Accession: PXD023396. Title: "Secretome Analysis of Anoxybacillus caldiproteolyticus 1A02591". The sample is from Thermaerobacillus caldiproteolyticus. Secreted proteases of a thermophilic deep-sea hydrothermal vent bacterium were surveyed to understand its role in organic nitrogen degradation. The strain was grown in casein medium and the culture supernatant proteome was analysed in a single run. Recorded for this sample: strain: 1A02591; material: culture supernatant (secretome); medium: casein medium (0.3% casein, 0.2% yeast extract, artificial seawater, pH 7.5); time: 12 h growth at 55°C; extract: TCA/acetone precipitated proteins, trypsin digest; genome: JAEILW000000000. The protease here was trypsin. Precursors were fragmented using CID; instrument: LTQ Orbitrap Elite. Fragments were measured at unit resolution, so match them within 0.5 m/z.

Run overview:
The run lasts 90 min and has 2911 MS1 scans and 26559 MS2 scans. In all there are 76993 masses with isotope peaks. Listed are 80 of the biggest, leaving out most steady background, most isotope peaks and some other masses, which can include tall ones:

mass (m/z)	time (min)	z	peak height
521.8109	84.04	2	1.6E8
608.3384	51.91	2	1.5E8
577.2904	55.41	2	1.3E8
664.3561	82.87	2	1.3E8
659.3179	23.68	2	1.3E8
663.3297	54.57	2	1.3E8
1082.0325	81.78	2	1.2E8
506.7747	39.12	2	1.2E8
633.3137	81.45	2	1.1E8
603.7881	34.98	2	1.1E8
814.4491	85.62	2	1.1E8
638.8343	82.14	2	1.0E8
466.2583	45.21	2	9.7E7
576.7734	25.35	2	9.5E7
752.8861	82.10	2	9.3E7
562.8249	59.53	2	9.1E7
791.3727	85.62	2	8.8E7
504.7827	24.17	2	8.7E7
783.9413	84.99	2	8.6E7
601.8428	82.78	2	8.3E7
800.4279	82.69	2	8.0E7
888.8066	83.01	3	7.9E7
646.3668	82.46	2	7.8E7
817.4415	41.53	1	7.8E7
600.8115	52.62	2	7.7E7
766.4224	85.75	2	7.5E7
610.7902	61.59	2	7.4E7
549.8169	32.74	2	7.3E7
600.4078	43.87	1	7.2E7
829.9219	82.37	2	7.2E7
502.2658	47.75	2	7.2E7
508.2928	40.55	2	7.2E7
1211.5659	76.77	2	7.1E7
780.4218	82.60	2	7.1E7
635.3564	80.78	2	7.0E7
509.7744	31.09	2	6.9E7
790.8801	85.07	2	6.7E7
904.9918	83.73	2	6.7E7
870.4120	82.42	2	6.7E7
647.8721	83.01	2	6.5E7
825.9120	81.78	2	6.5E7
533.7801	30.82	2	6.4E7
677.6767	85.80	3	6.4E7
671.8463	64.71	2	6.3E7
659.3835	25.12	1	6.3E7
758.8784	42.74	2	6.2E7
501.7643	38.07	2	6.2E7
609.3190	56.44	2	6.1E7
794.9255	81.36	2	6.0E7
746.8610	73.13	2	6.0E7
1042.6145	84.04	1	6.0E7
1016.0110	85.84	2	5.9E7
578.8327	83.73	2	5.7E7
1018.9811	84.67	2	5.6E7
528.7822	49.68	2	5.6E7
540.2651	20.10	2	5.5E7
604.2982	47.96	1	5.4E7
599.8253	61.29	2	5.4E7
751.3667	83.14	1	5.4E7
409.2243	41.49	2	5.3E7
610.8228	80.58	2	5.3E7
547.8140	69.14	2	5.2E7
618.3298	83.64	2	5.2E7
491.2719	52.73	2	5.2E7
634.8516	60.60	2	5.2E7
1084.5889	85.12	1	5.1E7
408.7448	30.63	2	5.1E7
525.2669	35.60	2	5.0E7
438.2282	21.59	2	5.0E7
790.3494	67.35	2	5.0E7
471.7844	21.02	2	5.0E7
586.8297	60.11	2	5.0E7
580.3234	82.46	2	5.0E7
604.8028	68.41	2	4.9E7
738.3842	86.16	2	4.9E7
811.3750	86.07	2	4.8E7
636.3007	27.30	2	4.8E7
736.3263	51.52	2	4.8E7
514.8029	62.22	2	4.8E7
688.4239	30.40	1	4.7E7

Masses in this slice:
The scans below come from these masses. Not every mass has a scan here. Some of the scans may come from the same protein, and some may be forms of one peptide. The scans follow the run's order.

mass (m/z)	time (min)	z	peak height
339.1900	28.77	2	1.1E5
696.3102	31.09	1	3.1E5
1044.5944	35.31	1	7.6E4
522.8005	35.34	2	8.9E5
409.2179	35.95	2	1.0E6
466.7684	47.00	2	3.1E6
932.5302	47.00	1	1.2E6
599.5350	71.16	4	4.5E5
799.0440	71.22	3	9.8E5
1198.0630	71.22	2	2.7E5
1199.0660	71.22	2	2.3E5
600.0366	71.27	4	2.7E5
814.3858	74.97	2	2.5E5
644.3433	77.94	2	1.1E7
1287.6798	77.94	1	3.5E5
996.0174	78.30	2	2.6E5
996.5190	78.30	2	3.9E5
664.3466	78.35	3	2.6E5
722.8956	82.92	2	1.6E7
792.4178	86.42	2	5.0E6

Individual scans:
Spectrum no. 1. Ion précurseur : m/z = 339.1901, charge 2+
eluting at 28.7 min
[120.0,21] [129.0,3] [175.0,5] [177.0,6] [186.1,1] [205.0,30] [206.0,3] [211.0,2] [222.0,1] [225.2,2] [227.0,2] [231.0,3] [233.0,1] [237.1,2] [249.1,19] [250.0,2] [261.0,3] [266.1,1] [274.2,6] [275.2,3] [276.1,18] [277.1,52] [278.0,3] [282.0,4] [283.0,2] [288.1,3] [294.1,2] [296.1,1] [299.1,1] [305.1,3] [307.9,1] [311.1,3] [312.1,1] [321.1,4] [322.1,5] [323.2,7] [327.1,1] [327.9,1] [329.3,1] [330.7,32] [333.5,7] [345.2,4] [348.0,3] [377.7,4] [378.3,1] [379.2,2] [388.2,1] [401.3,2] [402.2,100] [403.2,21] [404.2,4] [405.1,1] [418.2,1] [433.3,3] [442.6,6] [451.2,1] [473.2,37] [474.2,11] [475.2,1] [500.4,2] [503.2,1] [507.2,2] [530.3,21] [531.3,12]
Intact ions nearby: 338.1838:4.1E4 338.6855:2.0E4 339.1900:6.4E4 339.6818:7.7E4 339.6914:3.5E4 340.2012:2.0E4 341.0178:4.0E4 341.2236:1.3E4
What each peak is:
175.0	y_1 +R
274.2	y_2 +V
345.2	y_3 +A
402.2	y_4 +G
473.2	y_5 +A
530.3	y_6 +G
205.0	b_2 +FG
276.1	b_3 +A
177.0	a_2
305.1	a_4
403.2	y_4 isotope
474.2	y_5 isotope
Peptide: FGAGAVR
How sure: 0.99
Lower-ranked matches: none found
Source protein: HPr kinase/phosphorylase (hprK, A0A7W0C0S0, Thermaerobacillus caldiproteolyticus)

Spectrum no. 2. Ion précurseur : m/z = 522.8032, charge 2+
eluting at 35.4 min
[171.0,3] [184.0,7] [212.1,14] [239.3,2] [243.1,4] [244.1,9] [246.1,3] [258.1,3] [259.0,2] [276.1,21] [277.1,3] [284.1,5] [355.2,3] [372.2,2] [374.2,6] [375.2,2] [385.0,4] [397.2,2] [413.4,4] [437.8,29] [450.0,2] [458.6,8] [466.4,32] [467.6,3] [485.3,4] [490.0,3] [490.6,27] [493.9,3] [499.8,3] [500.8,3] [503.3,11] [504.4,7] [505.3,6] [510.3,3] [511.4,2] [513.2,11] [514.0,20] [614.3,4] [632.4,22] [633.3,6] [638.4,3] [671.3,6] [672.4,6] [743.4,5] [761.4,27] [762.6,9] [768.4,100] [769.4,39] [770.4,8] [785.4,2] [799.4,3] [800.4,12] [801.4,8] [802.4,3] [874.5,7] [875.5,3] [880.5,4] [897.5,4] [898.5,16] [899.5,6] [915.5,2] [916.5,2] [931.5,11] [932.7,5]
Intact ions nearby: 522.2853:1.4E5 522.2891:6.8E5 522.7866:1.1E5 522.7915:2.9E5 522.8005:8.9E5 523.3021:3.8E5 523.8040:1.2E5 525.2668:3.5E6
What each peak is:
374.2	y_3 +KVK
503.3	y_4 +E
632.4	y_5 +E
761.4	y_6 +E
874.5	y_7 +L
437.8	y_7^2
931.5	y_8 +G
466.4	y_8^2
284.1	b_3 +LGL
413.4	b_4 +E
671.3	b_6 +EE
799.4	b_7 +K
898.5	b_8 +V
485.3	y_4-H2O
614.3	y_5-H2O
743.4	y_6-H2O
880.5	b_8-H2O
514.0	prec-H2O^2
633.3	y_5 isotope
762.6	y_6 isotope
875.5	y_7 isotope
899.5	b_8 isotope
932.7	y_8 isotope
Peptide: LGLEEEKVK
How sure: 0.90
Lower-ranked matches: none found
Source protein: HPr kinase/phosphorylase (hprK, A0A7W0C0S0, Thermaerobacillus caldiproteolyticus)

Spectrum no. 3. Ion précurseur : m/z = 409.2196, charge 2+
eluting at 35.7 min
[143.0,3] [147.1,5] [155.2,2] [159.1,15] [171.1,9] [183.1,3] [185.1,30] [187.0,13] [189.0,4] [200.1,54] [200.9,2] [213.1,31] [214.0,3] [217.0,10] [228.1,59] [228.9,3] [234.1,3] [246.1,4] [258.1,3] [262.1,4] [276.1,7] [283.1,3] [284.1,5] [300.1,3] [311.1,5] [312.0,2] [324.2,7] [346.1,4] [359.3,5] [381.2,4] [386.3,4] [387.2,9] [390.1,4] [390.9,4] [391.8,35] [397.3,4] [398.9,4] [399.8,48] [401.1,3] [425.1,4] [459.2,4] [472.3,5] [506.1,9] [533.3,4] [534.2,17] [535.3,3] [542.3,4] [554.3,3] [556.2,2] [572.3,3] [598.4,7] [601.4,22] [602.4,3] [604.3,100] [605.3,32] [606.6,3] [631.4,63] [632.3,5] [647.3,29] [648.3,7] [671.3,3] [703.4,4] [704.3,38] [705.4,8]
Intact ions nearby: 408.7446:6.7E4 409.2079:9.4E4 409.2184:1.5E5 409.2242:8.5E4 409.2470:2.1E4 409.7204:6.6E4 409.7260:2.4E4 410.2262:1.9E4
Relative to scan 2, the neutral mass is about 227.17 Da lighter. Shared peaks include scan 2's b_3 and b_6. Shifted by that mass: that scan's y_3 to 147.1 (y_1 here), y_4 to 276.1 (y_2 here), y_6 to 534.2 (y_4 here), y_7 to 647.3 (y_5 here), y_8 to 704.3 (y_6 here).
What each peak is:
147.1	y_1 +K
276.1	y_2 +E
534.2	y_4 +EE
647.3	y_5 +L
704.3	y_6 +G
171.1	b_2 +LG
284.1	b_3 +L
542.3	b_5 +EE
671.3	b_6 +E
387.2	y_3-H2O
143.0	a_2
399.8	prec-H2O^2
535.3	y_4 isotope
648.3	y_5 isotope
705.4	y_6 isotope
Peptide: LGLEEEK
How sure: 0.95
Lower-ranked matches: none found
Source protein: HPr kinase/phosphorylase (hprK, A0A7W0C0S0, Thermaerobacillus caldiproteolyticus)

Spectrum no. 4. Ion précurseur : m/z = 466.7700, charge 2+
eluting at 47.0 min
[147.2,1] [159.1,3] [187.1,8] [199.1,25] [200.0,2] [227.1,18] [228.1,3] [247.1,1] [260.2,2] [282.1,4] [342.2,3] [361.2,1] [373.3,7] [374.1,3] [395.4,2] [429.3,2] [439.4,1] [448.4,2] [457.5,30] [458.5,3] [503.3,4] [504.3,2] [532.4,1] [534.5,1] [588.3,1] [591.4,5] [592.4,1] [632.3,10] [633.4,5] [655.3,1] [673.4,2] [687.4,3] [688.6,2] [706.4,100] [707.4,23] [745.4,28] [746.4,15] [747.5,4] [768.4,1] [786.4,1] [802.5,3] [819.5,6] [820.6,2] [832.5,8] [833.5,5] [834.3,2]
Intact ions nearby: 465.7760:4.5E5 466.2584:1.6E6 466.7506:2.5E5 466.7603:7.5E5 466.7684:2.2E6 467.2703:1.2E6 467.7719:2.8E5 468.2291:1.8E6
What each peak is:
147.2	y_1 +K
591.4	y_5
706.4	y_6 +D
819.5	y_7 +I
227.1	b_2 +II
342.2	b_3 +D
786.4	b_7
802.5	y_7-NH3
199.1	a_2
457.5	prec-H2O^2
592.4	y_5 isotope
707.4	y_6 isotope
820.6	y_7 isotope
Peptide: IIDTELTK
How sure: 0.90
Lower-ranked matches: none found
Source protein: HPr kinase/phosphorylase (hprK, A0A7W0C0S0, Thermaerobacillus caldiproteolyticus)

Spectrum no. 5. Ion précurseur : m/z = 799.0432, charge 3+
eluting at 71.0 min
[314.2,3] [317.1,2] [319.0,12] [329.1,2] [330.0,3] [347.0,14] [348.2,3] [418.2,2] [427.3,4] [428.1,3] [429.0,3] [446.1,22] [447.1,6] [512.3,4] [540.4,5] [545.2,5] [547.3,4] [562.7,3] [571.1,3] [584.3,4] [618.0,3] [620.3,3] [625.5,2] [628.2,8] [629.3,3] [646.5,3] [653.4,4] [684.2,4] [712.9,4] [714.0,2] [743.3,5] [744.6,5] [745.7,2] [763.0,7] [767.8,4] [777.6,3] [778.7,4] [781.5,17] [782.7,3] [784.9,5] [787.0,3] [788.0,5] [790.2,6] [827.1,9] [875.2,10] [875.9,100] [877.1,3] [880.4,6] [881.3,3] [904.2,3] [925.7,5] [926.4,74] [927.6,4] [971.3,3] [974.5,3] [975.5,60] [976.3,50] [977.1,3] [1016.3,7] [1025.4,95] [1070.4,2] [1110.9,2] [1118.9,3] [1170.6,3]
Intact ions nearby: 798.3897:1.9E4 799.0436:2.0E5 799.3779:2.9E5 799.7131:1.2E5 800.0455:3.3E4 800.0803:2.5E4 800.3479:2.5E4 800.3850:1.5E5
What each peak is:
880.4	y_7
712.9	y_12^2
975.5	y_17^2
1025.4	y_18^2 +V
347.0	b_2 +C(cam)W
446.1	b_3 +V
329.1	b_2-H2O
319.0	a_2
418.2	a_3
827.1	y_14^2 or b_14^2
875.2	b_15^2 or y_15^2
447.1	b_3 isotope
881.3	y_7 isotope
Peptide: C(cam)WVVTPEVGEDKDHPTLC(cam)PR
How sure: 0.99
Lower-ranked matches: none found
Source protein: Isoleucine--tRNA ligase (ileS, A0A7V9Z528, Thermaerobacillus caldiproteolyticus)

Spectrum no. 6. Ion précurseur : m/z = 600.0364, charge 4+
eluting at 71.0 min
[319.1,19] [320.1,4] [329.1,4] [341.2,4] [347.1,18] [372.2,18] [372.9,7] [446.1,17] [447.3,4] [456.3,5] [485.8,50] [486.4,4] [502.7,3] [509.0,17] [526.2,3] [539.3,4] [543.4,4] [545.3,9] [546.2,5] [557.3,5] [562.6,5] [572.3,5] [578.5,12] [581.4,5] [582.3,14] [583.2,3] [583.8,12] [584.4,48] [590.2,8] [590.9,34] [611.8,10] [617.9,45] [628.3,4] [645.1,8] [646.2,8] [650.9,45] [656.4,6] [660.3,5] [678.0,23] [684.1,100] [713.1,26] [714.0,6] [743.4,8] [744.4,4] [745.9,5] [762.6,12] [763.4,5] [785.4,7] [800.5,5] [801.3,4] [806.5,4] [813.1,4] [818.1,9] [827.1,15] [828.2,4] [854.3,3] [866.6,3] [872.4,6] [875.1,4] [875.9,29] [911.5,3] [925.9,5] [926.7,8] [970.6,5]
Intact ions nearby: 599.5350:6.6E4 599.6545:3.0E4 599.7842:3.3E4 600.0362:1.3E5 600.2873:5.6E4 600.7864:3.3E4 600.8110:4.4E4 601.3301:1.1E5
What each peak is:
713.1	y_12^2
762.6	y_13^2 +V
509.0	y_13^3
650.9	y_17^3
347.1	b_2 +C(cam)W
446.1	b_3 +V
872.4	b_7
329.1	b_2-H2O
319.1	a_2
372.2	y_6^2 or b_6^2
545.3	y_4 or b_4
584.4	y_15^3 or b_15^3
617.9	y_16^3 or b_16^3
684.1	y_11^2 or y_18^3
743.4	y_6 or b_6
818.1	y_14-H2O^2 or b_14-H2O^2
827.1	y_14^2 or b_14^2
447.3	b_3 isotope
Peptide: C(cam)WVVTPEVGEDKDHPTLC(cam)PR with an M+2 precursor
How sure: 0.99
Lower-ranked matches: none found
Source protein: Isoleucine--tRNA ligase (ileS, A0A7V9Z528, Thermaerobacillus caldiproteolyticus)

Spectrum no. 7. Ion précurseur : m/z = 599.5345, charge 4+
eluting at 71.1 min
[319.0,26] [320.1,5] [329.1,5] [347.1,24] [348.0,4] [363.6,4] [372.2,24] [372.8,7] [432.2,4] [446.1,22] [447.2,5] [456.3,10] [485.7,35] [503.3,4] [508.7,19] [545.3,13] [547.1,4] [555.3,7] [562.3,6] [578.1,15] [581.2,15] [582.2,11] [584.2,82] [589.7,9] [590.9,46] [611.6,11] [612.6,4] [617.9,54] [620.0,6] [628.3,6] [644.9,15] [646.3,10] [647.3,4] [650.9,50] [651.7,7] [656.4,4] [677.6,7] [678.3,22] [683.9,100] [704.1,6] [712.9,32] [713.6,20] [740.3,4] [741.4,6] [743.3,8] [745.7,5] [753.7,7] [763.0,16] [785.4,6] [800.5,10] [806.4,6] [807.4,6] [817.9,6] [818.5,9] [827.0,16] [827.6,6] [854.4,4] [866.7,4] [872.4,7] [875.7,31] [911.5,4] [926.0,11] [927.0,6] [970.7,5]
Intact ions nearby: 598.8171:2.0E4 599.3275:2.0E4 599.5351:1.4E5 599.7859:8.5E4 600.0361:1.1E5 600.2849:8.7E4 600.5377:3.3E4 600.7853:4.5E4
Same neutral mass as scan 5, at another charge and at about the same time. The peaks in common include scan 5's b_2, b_3 and y_12^2.
What each peak is:
432.2	y_3 +C(cam)PR
620.0	y_10^2
712.9	y_12^2 +GE
508.7	y_13^3 +V
650.9	y_17^3
683.9	y_18^3 +V
347.1	b_2 +C(cam)W
446.1	b_3 +V
872.4	b_7
329.1	b_2-H2O
854.4	b_7-H2O
319.0	a_2
372.2	y_6^2 or b_6^2
545.3	y_4 or b_4
584.2	y_15^3 or b_15^3
617.9	y_16^3 or b_16^3
646.3	y_5 or b_5
743.3	y_6 or b_6
827.0	y_14^2 or b_14^2
875.7	y_15^2 or b_15^2
926.0	y_16^2 or b_16^2
447.2	b_3 isotope
Peptide: C(cam)WVVTPEVGEDKDHPTLC(cam)PR
How sure: 0.99
Lower-ranked matches: none found
Source protein: Isoleucine--tRNA ligase (ileS, A0A7V9Z528, Thermaerobacillus caldiproteolyticus)

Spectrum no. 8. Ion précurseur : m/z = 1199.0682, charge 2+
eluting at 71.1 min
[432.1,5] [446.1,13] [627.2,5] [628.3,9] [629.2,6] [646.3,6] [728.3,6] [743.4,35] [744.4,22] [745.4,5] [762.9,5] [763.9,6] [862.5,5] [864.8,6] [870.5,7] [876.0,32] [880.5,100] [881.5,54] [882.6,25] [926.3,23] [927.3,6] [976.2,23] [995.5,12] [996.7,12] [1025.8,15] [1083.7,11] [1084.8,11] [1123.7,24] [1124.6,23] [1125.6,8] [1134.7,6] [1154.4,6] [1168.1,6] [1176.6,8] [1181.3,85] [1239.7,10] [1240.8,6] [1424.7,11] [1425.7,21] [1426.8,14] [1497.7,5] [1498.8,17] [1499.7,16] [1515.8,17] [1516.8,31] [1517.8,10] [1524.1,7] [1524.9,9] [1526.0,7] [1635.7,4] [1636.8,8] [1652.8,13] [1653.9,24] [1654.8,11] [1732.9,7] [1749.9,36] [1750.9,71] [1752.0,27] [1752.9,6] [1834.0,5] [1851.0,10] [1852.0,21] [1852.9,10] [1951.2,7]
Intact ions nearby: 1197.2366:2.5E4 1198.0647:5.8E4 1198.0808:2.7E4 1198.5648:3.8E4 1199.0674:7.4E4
What each peak is:
880.5	y_7
995.5	y_8 +D
1123.7	y_9 +K
1424.7	y_12 +GED
1749.9	y_15 +PEV
1515.8	b_13
862.5	y_7-H2O
628.3	b_5-H2O
1497.7	b_13-H2O
1498.8	b_13-NH3
743.4	y_6 or b_6
926.3	y_16^2 or b_16^2
1652.8	y_14 or b_14
1851.0	y_16 or b_16
881.5	y_7 isotope
1499.7	b_13-NH3 isotope
Peptide: C(cam)WVVTPEVGEDKDHPTLC(cam)PR with an M+2 precursor
How sure: 0.99
Lower-ranked matches: none found
Source protein: Isoleucine--tRNA ligase (ileS, A0A7V9Z528, Thermaerobacillus caldiproteolyticus)

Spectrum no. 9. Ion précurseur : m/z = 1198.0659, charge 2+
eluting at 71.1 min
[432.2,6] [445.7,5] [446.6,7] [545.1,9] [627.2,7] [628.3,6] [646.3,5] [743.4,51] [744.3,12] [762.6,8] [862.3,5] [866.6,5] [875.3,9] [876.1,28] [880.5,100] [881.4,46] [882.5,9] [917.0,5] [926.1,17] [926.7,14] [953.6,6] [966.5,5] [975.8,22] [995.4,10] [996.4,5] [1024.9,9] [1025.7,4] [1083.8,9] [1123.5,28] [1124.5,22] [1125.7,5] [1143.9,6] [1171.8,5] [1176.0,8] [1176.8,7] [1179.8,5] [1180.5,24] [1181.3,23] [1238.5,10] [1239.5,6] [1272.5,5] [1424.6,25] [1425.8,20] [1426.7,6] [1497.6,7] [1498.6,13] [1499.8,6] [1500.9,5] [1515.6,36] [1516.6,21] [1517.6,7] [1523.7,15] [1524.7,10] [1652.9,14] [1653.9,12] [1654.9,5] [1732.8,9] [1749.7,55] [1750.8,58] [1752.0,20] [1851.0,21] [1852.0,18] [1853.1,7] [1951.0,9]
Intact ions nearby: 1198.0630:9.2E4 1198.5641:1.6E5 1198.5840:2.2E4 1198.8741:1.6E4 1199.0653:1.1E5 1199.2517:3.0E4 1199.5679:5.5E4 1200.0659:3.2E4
What each peak is:
432.2	y_3 +C(cam)PR
880.5	y_7
995.4	y_8 +D
1123.5	y_9 +K
1238.5	y_10 +D
1424.6	y_12 +GE
1523.7	y_13 +V
762.6	y_13^2
975.8	y_17^2
1024.9	y_18^2 +V
1272.5	b_11
1515.6	b_13 +KD
862.3	y_7-H2O
966.5	y_17-H2O^2
1497.6	b_13-H2O
1498.6	b_13-NH3
545.1	b_4 or y_4
743.4	y_6 or b_6
875.3	y_15^2 or b_15^2
926.1	y_16^2 or b_16^2
1652.9	y_14 or b_14
1732.8	b_15-NH3 or y_15-NH3
1749.7	y_15 or b_15
881.4	y_7 isotope
996.4	y_8 isotope
1124.5	y_9 isotope
1239.5	y_10 isotope
1425.8	y_12 isotope
1499.8	b_13-NH3 isotope
1516.6	b_13 isotope
1524.7	y_13 isotope
Peptide: C(cam)WVVTPEVGEDKDHPTLC(cam)PR
How sure: 0.99
Lower-ranked matches: none found
Source protein: Isoleucine--tRNA ligase (ileS, A0A7V9Z528, Thermaerobacillus caldiproteolyticus)

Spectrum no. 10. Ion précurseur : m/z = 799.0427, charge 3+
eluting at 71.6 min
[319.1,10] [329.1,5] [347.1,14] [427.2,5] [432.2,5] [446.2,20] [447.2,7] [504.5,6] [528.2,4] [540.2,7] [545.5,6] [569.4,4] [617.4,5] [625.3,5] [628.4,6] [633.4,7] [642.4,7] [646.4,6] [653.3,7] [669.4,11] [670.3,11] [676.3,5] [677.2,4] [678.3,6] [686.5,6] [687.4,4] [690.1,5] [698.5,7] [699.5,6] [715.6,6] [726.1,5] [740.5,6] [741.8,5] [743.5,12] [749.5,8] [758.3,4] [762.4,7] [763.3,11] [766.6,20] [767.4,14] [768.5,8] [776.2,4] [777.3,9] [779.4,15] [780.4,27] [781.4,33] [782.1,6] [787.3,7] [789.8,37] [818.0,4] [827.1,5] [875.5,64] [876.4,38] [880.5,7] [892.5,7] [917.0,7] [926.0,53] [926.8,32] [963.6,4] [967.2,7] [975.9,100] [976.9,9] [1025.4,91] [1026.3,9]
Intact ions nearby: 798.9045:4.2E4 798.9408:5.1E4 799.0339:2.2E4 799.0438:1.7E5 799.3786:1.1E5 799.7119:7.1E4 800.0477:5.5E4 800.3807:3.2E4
The same precursor as scan 5. Recurring here: scan 5's b_2, b_3, y_7, y_17^2 and y_18^2.
What each peak is:
432.2	y_3 +C(cam)PR
880.5	y_7
762.4	y_13^2
975.9	y_17^2
1025.4	y_18^2 +V
347.1	b_2 +C(cam)W
446.2	b_3 +V
329.1	b_2-H2O
749.5	b_13-H2O^2
319.1	a_2
743.5	y_6 or b_6
875.5	y_15^2 or b_15^2
926.0	y_16^2 or b_16^2
447.2	b_3 isotope
Peptide: C(cam)WVVTPEVGEDKDHPTLC(cam)PR
How sure: 0.99
Lower-ranked matches: none found
Source protein: Isoleucine--tRNA ligase (ileS, A0A7V9Z528, Thermaerobacillus caldiproteolyticus)

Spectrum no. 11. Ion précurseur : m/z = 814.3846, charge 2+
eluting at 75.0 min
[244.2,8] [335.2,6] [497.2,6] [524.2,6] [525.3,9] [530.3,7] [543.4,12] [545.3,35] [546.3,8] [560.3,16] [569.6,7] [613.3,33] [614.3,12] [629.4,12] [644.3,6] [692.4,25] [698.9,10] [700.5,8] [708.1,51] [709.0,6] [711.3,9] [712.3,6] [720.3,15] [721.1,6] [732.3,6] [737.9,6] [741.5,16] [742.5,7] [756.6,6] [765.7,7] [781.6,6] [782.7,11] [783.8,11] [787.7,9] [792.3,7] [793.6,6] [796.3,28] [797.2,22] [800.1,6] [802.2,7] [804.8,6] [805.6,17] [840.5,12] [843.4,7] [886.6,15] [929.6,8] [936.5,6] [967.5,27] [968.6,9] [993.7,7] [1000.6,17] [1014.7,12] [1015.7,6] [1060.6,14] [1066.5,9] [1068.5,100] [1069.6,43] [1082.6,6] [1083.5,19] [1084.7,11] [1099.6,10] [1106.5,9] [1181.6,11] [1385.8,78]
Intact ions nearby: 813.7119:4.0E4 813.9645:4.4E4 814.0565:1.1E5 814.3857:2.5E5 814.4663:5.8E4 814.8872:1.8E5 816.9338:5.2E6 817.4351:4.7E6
What each peak is:
335.2	y_3 +TSK
545.3	y_5 +PL
692.4	y_6 +F
967.5	y_8 +C(cam)D
1068.5	y_9 +T
1181.6	y_10 +I
720.3	y_13^2 +SGN
560.3	b_6
936.5	b_9 +TC(cam)D
1083.5	b_10 +F
711.3	y_13-H2O^2
543.4	b_6-NH3
644.3	b_7-NH3
1066.5	b_10-NH3
805.6	prec-H2O^2
546.3	y_5 isotope
968.6	y_8 isotope
1069.6	y_9 isotope
Peptide: TSSGNITC(cam)DFPLTSK
How sure: 0.99
Lower-ranked matches: none found
Source protein: Lia operon protein LiaG (HNR31_002951, A0A7W0BYX1, Thermaerobacillus caldiproteolyticus)

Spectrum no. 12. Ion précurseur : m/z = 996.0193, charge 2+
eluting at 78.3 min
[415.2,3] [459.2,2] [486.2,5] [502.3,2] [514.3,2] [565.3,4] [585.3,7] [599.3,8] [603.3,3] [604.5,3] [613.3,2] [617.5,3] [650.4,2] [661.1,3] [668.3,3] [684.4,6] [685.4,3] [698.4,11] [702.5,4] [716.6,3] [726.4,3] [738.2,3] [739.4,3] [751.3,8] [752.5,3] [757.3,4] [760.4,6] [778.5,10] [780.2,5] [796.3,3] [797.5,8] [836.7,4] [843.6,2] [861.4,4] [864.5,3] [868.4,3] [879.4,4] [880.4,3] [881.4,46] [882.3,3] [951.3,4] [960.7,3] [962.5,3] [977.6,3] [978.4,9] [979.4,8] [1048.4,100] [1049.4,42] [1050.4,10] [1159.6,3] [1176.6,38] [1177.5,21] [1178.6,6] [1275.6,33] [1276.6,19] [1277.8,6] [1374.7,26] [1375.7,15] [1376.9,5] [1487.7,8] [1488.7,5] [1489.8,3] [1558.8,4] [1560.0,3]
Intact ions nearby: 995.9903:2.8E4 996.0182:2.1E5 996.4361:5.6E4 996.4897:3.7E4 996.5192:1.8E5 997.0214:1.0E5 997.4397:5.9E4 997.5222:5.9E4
What each peak is:
565.3	y_4
751.3	y_6 +GE
951.3	y_8 +AE
1048.4	y_9 +P
1176.6	y_10 +K
1275.6	y_11 +V
1374.7	y_12 +V
1487.7	y_13 +I
1558.8	y_14 +A
617.5	b_6
716.6	b_7 +V
415.2	b_4-H2O
599.3	b_6-H2O
698.4	b_7-H2O
797.5	b_8-H2O
1049.4	y_9 isotope
1177.5	y_10 isotope
1276.6	y_11 isotope
1375.7	y_12 isotope
1488.7	y_13 isotope
1560.0	y_14 isotope
Peptide: FATIAIVVKPAEGETC(cam)ER
How sure: 0.99
Lower-ranked matches: none found
Source protein: Isoleucine--tRNA ligase (ileS, A0A7V9Z528, Thermaerobacillus caldiproteolyticus)

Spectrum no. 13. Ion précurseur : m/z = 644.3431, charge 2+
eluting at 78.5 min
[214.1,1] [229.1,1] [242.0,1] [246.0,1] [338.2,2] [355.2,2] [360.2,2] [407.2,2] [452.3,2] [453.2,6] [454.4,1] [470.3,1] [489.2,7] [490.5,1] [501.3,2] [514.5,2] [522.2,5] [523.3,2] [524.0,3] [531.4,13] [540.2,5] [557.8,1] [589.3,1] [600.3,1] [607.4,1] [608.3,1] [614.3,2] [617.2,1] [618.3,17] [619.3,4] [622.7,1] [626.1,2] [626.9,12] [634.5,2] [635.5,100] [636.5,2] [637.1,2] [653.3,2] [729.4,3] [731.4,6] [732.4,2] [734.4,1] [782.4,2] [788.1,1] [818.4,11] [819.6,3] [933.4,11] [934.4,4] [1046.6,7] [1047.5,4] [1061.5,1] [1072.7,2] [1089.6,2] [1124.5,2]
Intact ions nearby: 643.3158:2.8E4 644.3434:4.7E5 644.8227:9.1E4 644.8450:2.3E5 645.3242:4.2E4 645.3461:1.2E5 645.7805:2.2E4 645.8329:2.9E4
What each peak is:
489.2	y_4
618.3	y_5 +E
731.4	y_6 +I
818.4	y_7 +S
933.4	y_8 +D
1046.6	y_9 +L
524.0	y_9^2
355.2	b_3 +QLL
452.3	b_4-H2O
453.2	b_4-NH3
540.2	b_5-NH3
782.4	b_7-NH3
1124.5	b_10-NH3
635.5	prec-H2O^2
454.4	b_4-NH3 isotope
619.3	y_5 isotope
732.4	y_6 isotope
819.6	y_7 isotope
934.4	y_8 isotope
1047.5	y_9 isotope
Peptide: QLLDSIEENVK
How sure: 0.99
Lower-ranked matches: none found
Source protein: Isoleucine--tRNA ligase (ileS, A0A7V9Z528, Thermaerobacillus caldiproteolyticus)

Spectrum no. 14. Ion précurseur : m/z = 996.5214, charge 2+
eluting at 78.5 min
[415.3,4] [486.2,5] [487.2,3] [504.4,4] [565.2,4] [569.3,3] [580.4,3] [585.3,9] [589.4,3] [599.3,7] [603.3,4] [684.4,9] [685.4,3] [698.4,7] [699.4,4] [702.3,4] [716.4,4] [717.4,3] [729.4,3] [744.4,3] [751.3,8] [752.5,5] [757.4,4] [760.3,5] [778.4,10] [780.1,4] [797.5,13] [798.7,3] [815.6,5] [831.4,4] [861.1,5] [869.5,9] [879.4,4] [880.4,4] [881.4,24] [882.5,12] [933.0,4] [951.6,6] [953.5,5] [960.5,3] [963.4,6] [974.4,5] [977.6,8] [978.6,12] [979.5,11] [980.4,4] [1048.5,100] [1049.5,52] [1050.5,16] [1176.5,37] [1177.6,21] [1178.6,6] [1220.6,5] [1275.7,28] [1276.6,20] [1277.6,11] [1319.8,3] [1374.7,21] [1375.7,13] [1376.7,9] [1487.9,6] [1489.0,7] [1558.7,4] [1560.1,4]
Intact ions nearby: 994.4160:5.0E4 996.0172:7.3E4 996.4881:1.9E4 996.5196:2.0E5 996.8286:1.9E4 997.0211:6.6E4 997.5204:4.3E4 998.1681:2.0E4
What each peak is:
565.2	y_4
751.3	y_6 +GE
880.4	y_7 +E
1048.5	y_9 +PA
1176.5	y_10 +K
1275.7	y_11 +V
1374.7	y_12 +V
1487.9	y_13 +I
744.4	y_13^2
780.1	y_14^2 +A
504.4	b_5
716.4	b_7 +IV
815.6	b_8 +V
415.3	b_4-H2O
698.4	b_7-H2O
797.5	b_8-H2O
589.4	a_6
752.5	y_6 isotope
1049.5	y_9 isotope
1177.6	y_10 isotope
1276.6	y_11 isotope
1375.7	y_12 isotope
Peptide: FATIAIVVKPAEGETC(cam)ER with an M+1 precursor
How sure: 0.99
Lower-ranked matches: none found
Source protein: Isoleucine--tRNA ligase (ileS, A0A7V9Z528, Thermaerobacillus caldiproteolyticus)

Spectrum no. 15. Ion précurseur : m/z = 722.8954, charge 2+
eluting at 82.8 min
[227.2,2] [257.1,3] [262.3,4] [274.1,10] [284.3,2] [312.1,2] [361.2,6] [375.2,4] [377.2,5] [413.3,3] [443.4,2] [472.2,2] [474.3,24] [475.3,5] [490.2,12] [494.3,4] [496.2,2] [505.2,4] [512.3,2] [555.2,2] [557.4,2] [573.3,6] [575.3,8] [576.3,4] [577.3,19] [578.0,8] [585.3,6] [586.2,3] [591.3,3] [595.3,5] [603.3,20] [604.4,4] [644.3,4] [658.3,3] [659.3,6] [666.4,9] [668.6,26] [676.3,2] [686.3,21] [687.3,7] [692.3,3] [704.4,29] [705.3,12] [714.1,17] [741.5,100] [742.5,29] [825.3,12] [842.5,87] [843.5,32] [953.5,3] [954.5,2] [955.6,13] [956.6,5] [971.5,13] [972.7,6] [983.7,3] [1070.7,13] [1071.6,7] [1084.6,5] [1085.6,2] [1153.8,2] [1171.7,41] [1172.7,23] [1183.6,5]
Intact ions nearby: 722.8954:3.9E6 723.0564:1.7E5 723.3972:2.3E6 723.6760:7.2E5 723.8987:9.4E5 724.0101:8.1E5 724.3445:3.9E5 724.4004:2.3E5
What each peak is:
262.3	y_2 +SR
361.2	y_3 +V
474.3	y_4 +I
741.5	y_7 +PGI
842.5	y_8 +T
955.6	y_9 +I
1070.7	y_10 +D
1171.7	y_11 +T
666.4	y_12^2 +C(cam)
274.1	b_2 +LC(cam)
375.2	b_3 +T
490.2	b_4 +D
603.3	b_5 +I
704.4	b_6 +T
971.5	b_9 +PGI
1084.6	b_10 +I
1183.6	b_11 +V
577.3	y_11-H2O^2
472.2	b_4-H2O
585.3	b_5-H2O
686.3	b_6-H2O
953.5	b_9-H2O
575.3	a_5
676.3	a_6
714.1	prec-H2O^2
475.3	y_4 isotope
604.4	b_5 isotope
687.3	b_6-H2O isotope
705.3	b_6 isotope
742.5	y_7 isotope
843.5	y_8 isotope
954.5	b_9-H2O isotope
956.6	y_9 isotope
972.7	b_9 isotope
1071.6	y_10 isotope
1085.6	b_10 isotope
1172.7	y_11 isotope
Peptide: LC(cam)TDITPGIIVSR
How sure: 0.99
Lower-ranked matches: none found
Source protein: HPr kinase/phosphorylase (hprK, A0A7W0C0S0, Thermaerobacillus caldiproteolyticus)

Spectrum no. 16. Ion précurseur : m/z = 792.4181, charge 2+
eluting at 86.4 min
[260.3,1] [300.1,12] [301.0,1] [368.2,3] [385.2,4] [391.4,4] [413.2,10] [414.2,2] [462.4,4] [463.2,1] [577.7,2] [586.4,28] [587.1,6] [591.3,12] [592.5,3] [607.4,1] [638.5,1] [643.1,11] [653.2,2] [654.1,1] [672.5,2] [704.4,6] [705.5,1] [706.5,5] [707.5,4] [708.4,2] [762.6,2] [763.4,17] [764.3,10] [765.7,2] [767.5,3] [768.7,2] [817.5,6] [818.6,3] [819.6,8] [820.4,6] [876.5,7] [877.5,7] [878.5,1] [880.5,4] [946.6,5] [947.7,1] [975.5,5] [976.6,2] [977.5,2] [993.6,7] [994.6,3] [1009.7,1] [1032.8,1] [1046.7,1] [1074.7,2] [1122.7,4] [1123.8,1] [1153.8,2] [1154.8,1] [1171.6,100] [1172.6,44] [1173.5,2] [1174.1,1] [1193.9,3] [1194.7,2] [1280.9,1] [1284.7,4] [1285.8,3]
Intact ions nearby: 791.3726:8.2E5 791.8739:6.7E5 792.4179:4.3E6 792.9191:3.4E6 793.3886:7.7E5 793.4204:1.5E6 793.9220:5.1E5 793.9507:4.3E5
What each peak is:
462.4	y_4
591.3	y_5 +E
704.4	y_6 +I
817.5	y_7 +L
946.6	y_8 +E
1074.7	y_9 +Q
1171.6	y_10 +P
586.4	y_10^2
1284.7	y_11 +I
643.1	y_11^2
300.1	b_3 +GLE
413.2	b_4 +I
767.5	b_7 +PQE
880.5	b_8 +L
993.6	b_9 +I
1122.7	b_10 +E
1193.9	b_11 +A
975.5	b_9-H2O
385.2	a_4
414.2	b_4 isotope
463.2	y_4 isotope
592.5	y_5 isotope
705.5	y_6 isotope
818.6	y_7 isotope
947.7	y_8 isotope
994.6	b_9 isotope
1123.8	b_10 isotope
1172.6	y_10 isotope
1285.8	y_11 isotope
Peptide: GLEIPQELIEASER
How sure: 0.99
Lower-ranked matches: none found
Source protein: HPr kinase/phosphorylase (hprK, A0A7W0C0S0, Thermaerobacillus caldiproteolyticus)

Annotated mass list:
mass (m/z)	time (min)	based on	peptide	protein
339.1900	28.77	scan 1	FGAGAVR	hprK
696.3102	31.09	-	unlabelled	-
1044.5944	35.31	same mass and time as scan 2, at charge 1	LGLEEEKVK	hprK
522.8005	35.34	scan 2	LGLEEEKVK	hprK
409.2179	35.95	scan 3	LGLEEEK	hprK
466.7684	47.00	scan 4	IIDTELTK	hprK
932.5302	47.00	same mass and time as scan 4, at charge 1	IIDTELTK	hprK
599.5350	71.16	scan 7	C(cam)WVVTPEVGEDKDHPTLC(cam)PR	ileS
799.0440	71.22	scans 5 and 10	C(cam)WVVTPEVGEDKDHPTLC(cam)PR	ileS
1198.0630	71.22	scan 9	C(cam)WVVTPEVGEDKDHPTLC(cam)PR	ileS
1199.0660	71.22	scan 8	C(cam)WVVTPEVGEDKDHPTLC(cam)PR with an M+2 precursor	ileS
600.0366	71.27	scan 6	C(cam)WVVTPEVGEDKDHPTLC(cam)PR with an M+2 precursor	ileS
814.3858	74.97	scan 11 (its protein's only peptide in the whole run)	TSSGNITC(cam)DFPLTSK	Lia operon protein LiaG (A0A7W0BYX1) (rests on one peptide)
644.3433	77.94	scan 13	QLLDSIEENVK	ileS
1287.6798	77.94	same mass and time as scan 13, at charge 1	QLLDSIEENVK	ileS
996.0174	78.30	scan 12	FATIAIVVKPAEGETC(cam)ER	ileS
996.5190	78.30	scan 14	FATIAIVVKPAEGETC(cam)ER with an M+1 precursor	ileS
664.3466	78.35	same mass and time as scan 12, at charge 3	FATIAIVVKPAEGETC(cam)ER	ileS
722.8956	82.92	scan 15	LC(cam)TDITPGIIVSR	hprK
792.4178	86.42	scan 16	GLEIPQELIEASER	hprK

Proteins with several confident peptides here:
- Scans 1, 2, 3, 4, 15 and 16: 6 peptides of HPr kinase/phosphorylase (hprK, A0A7W0C0S0, Thermaerobacillus caldiproteolyticus). These scans cover residues 78-104, 215-221 and 244-260 of its 311 residues.
- Scans 5, 6, 7, 8, 9, 10, 12, 13 and 14: 3 peptides of Isoleucine--tRNA ligase (ileS, A0A7V9Z528, Thermaerobacillus caldiproteolyticus). These scans cover residues 842-852 and 876-913 of its 924 residues.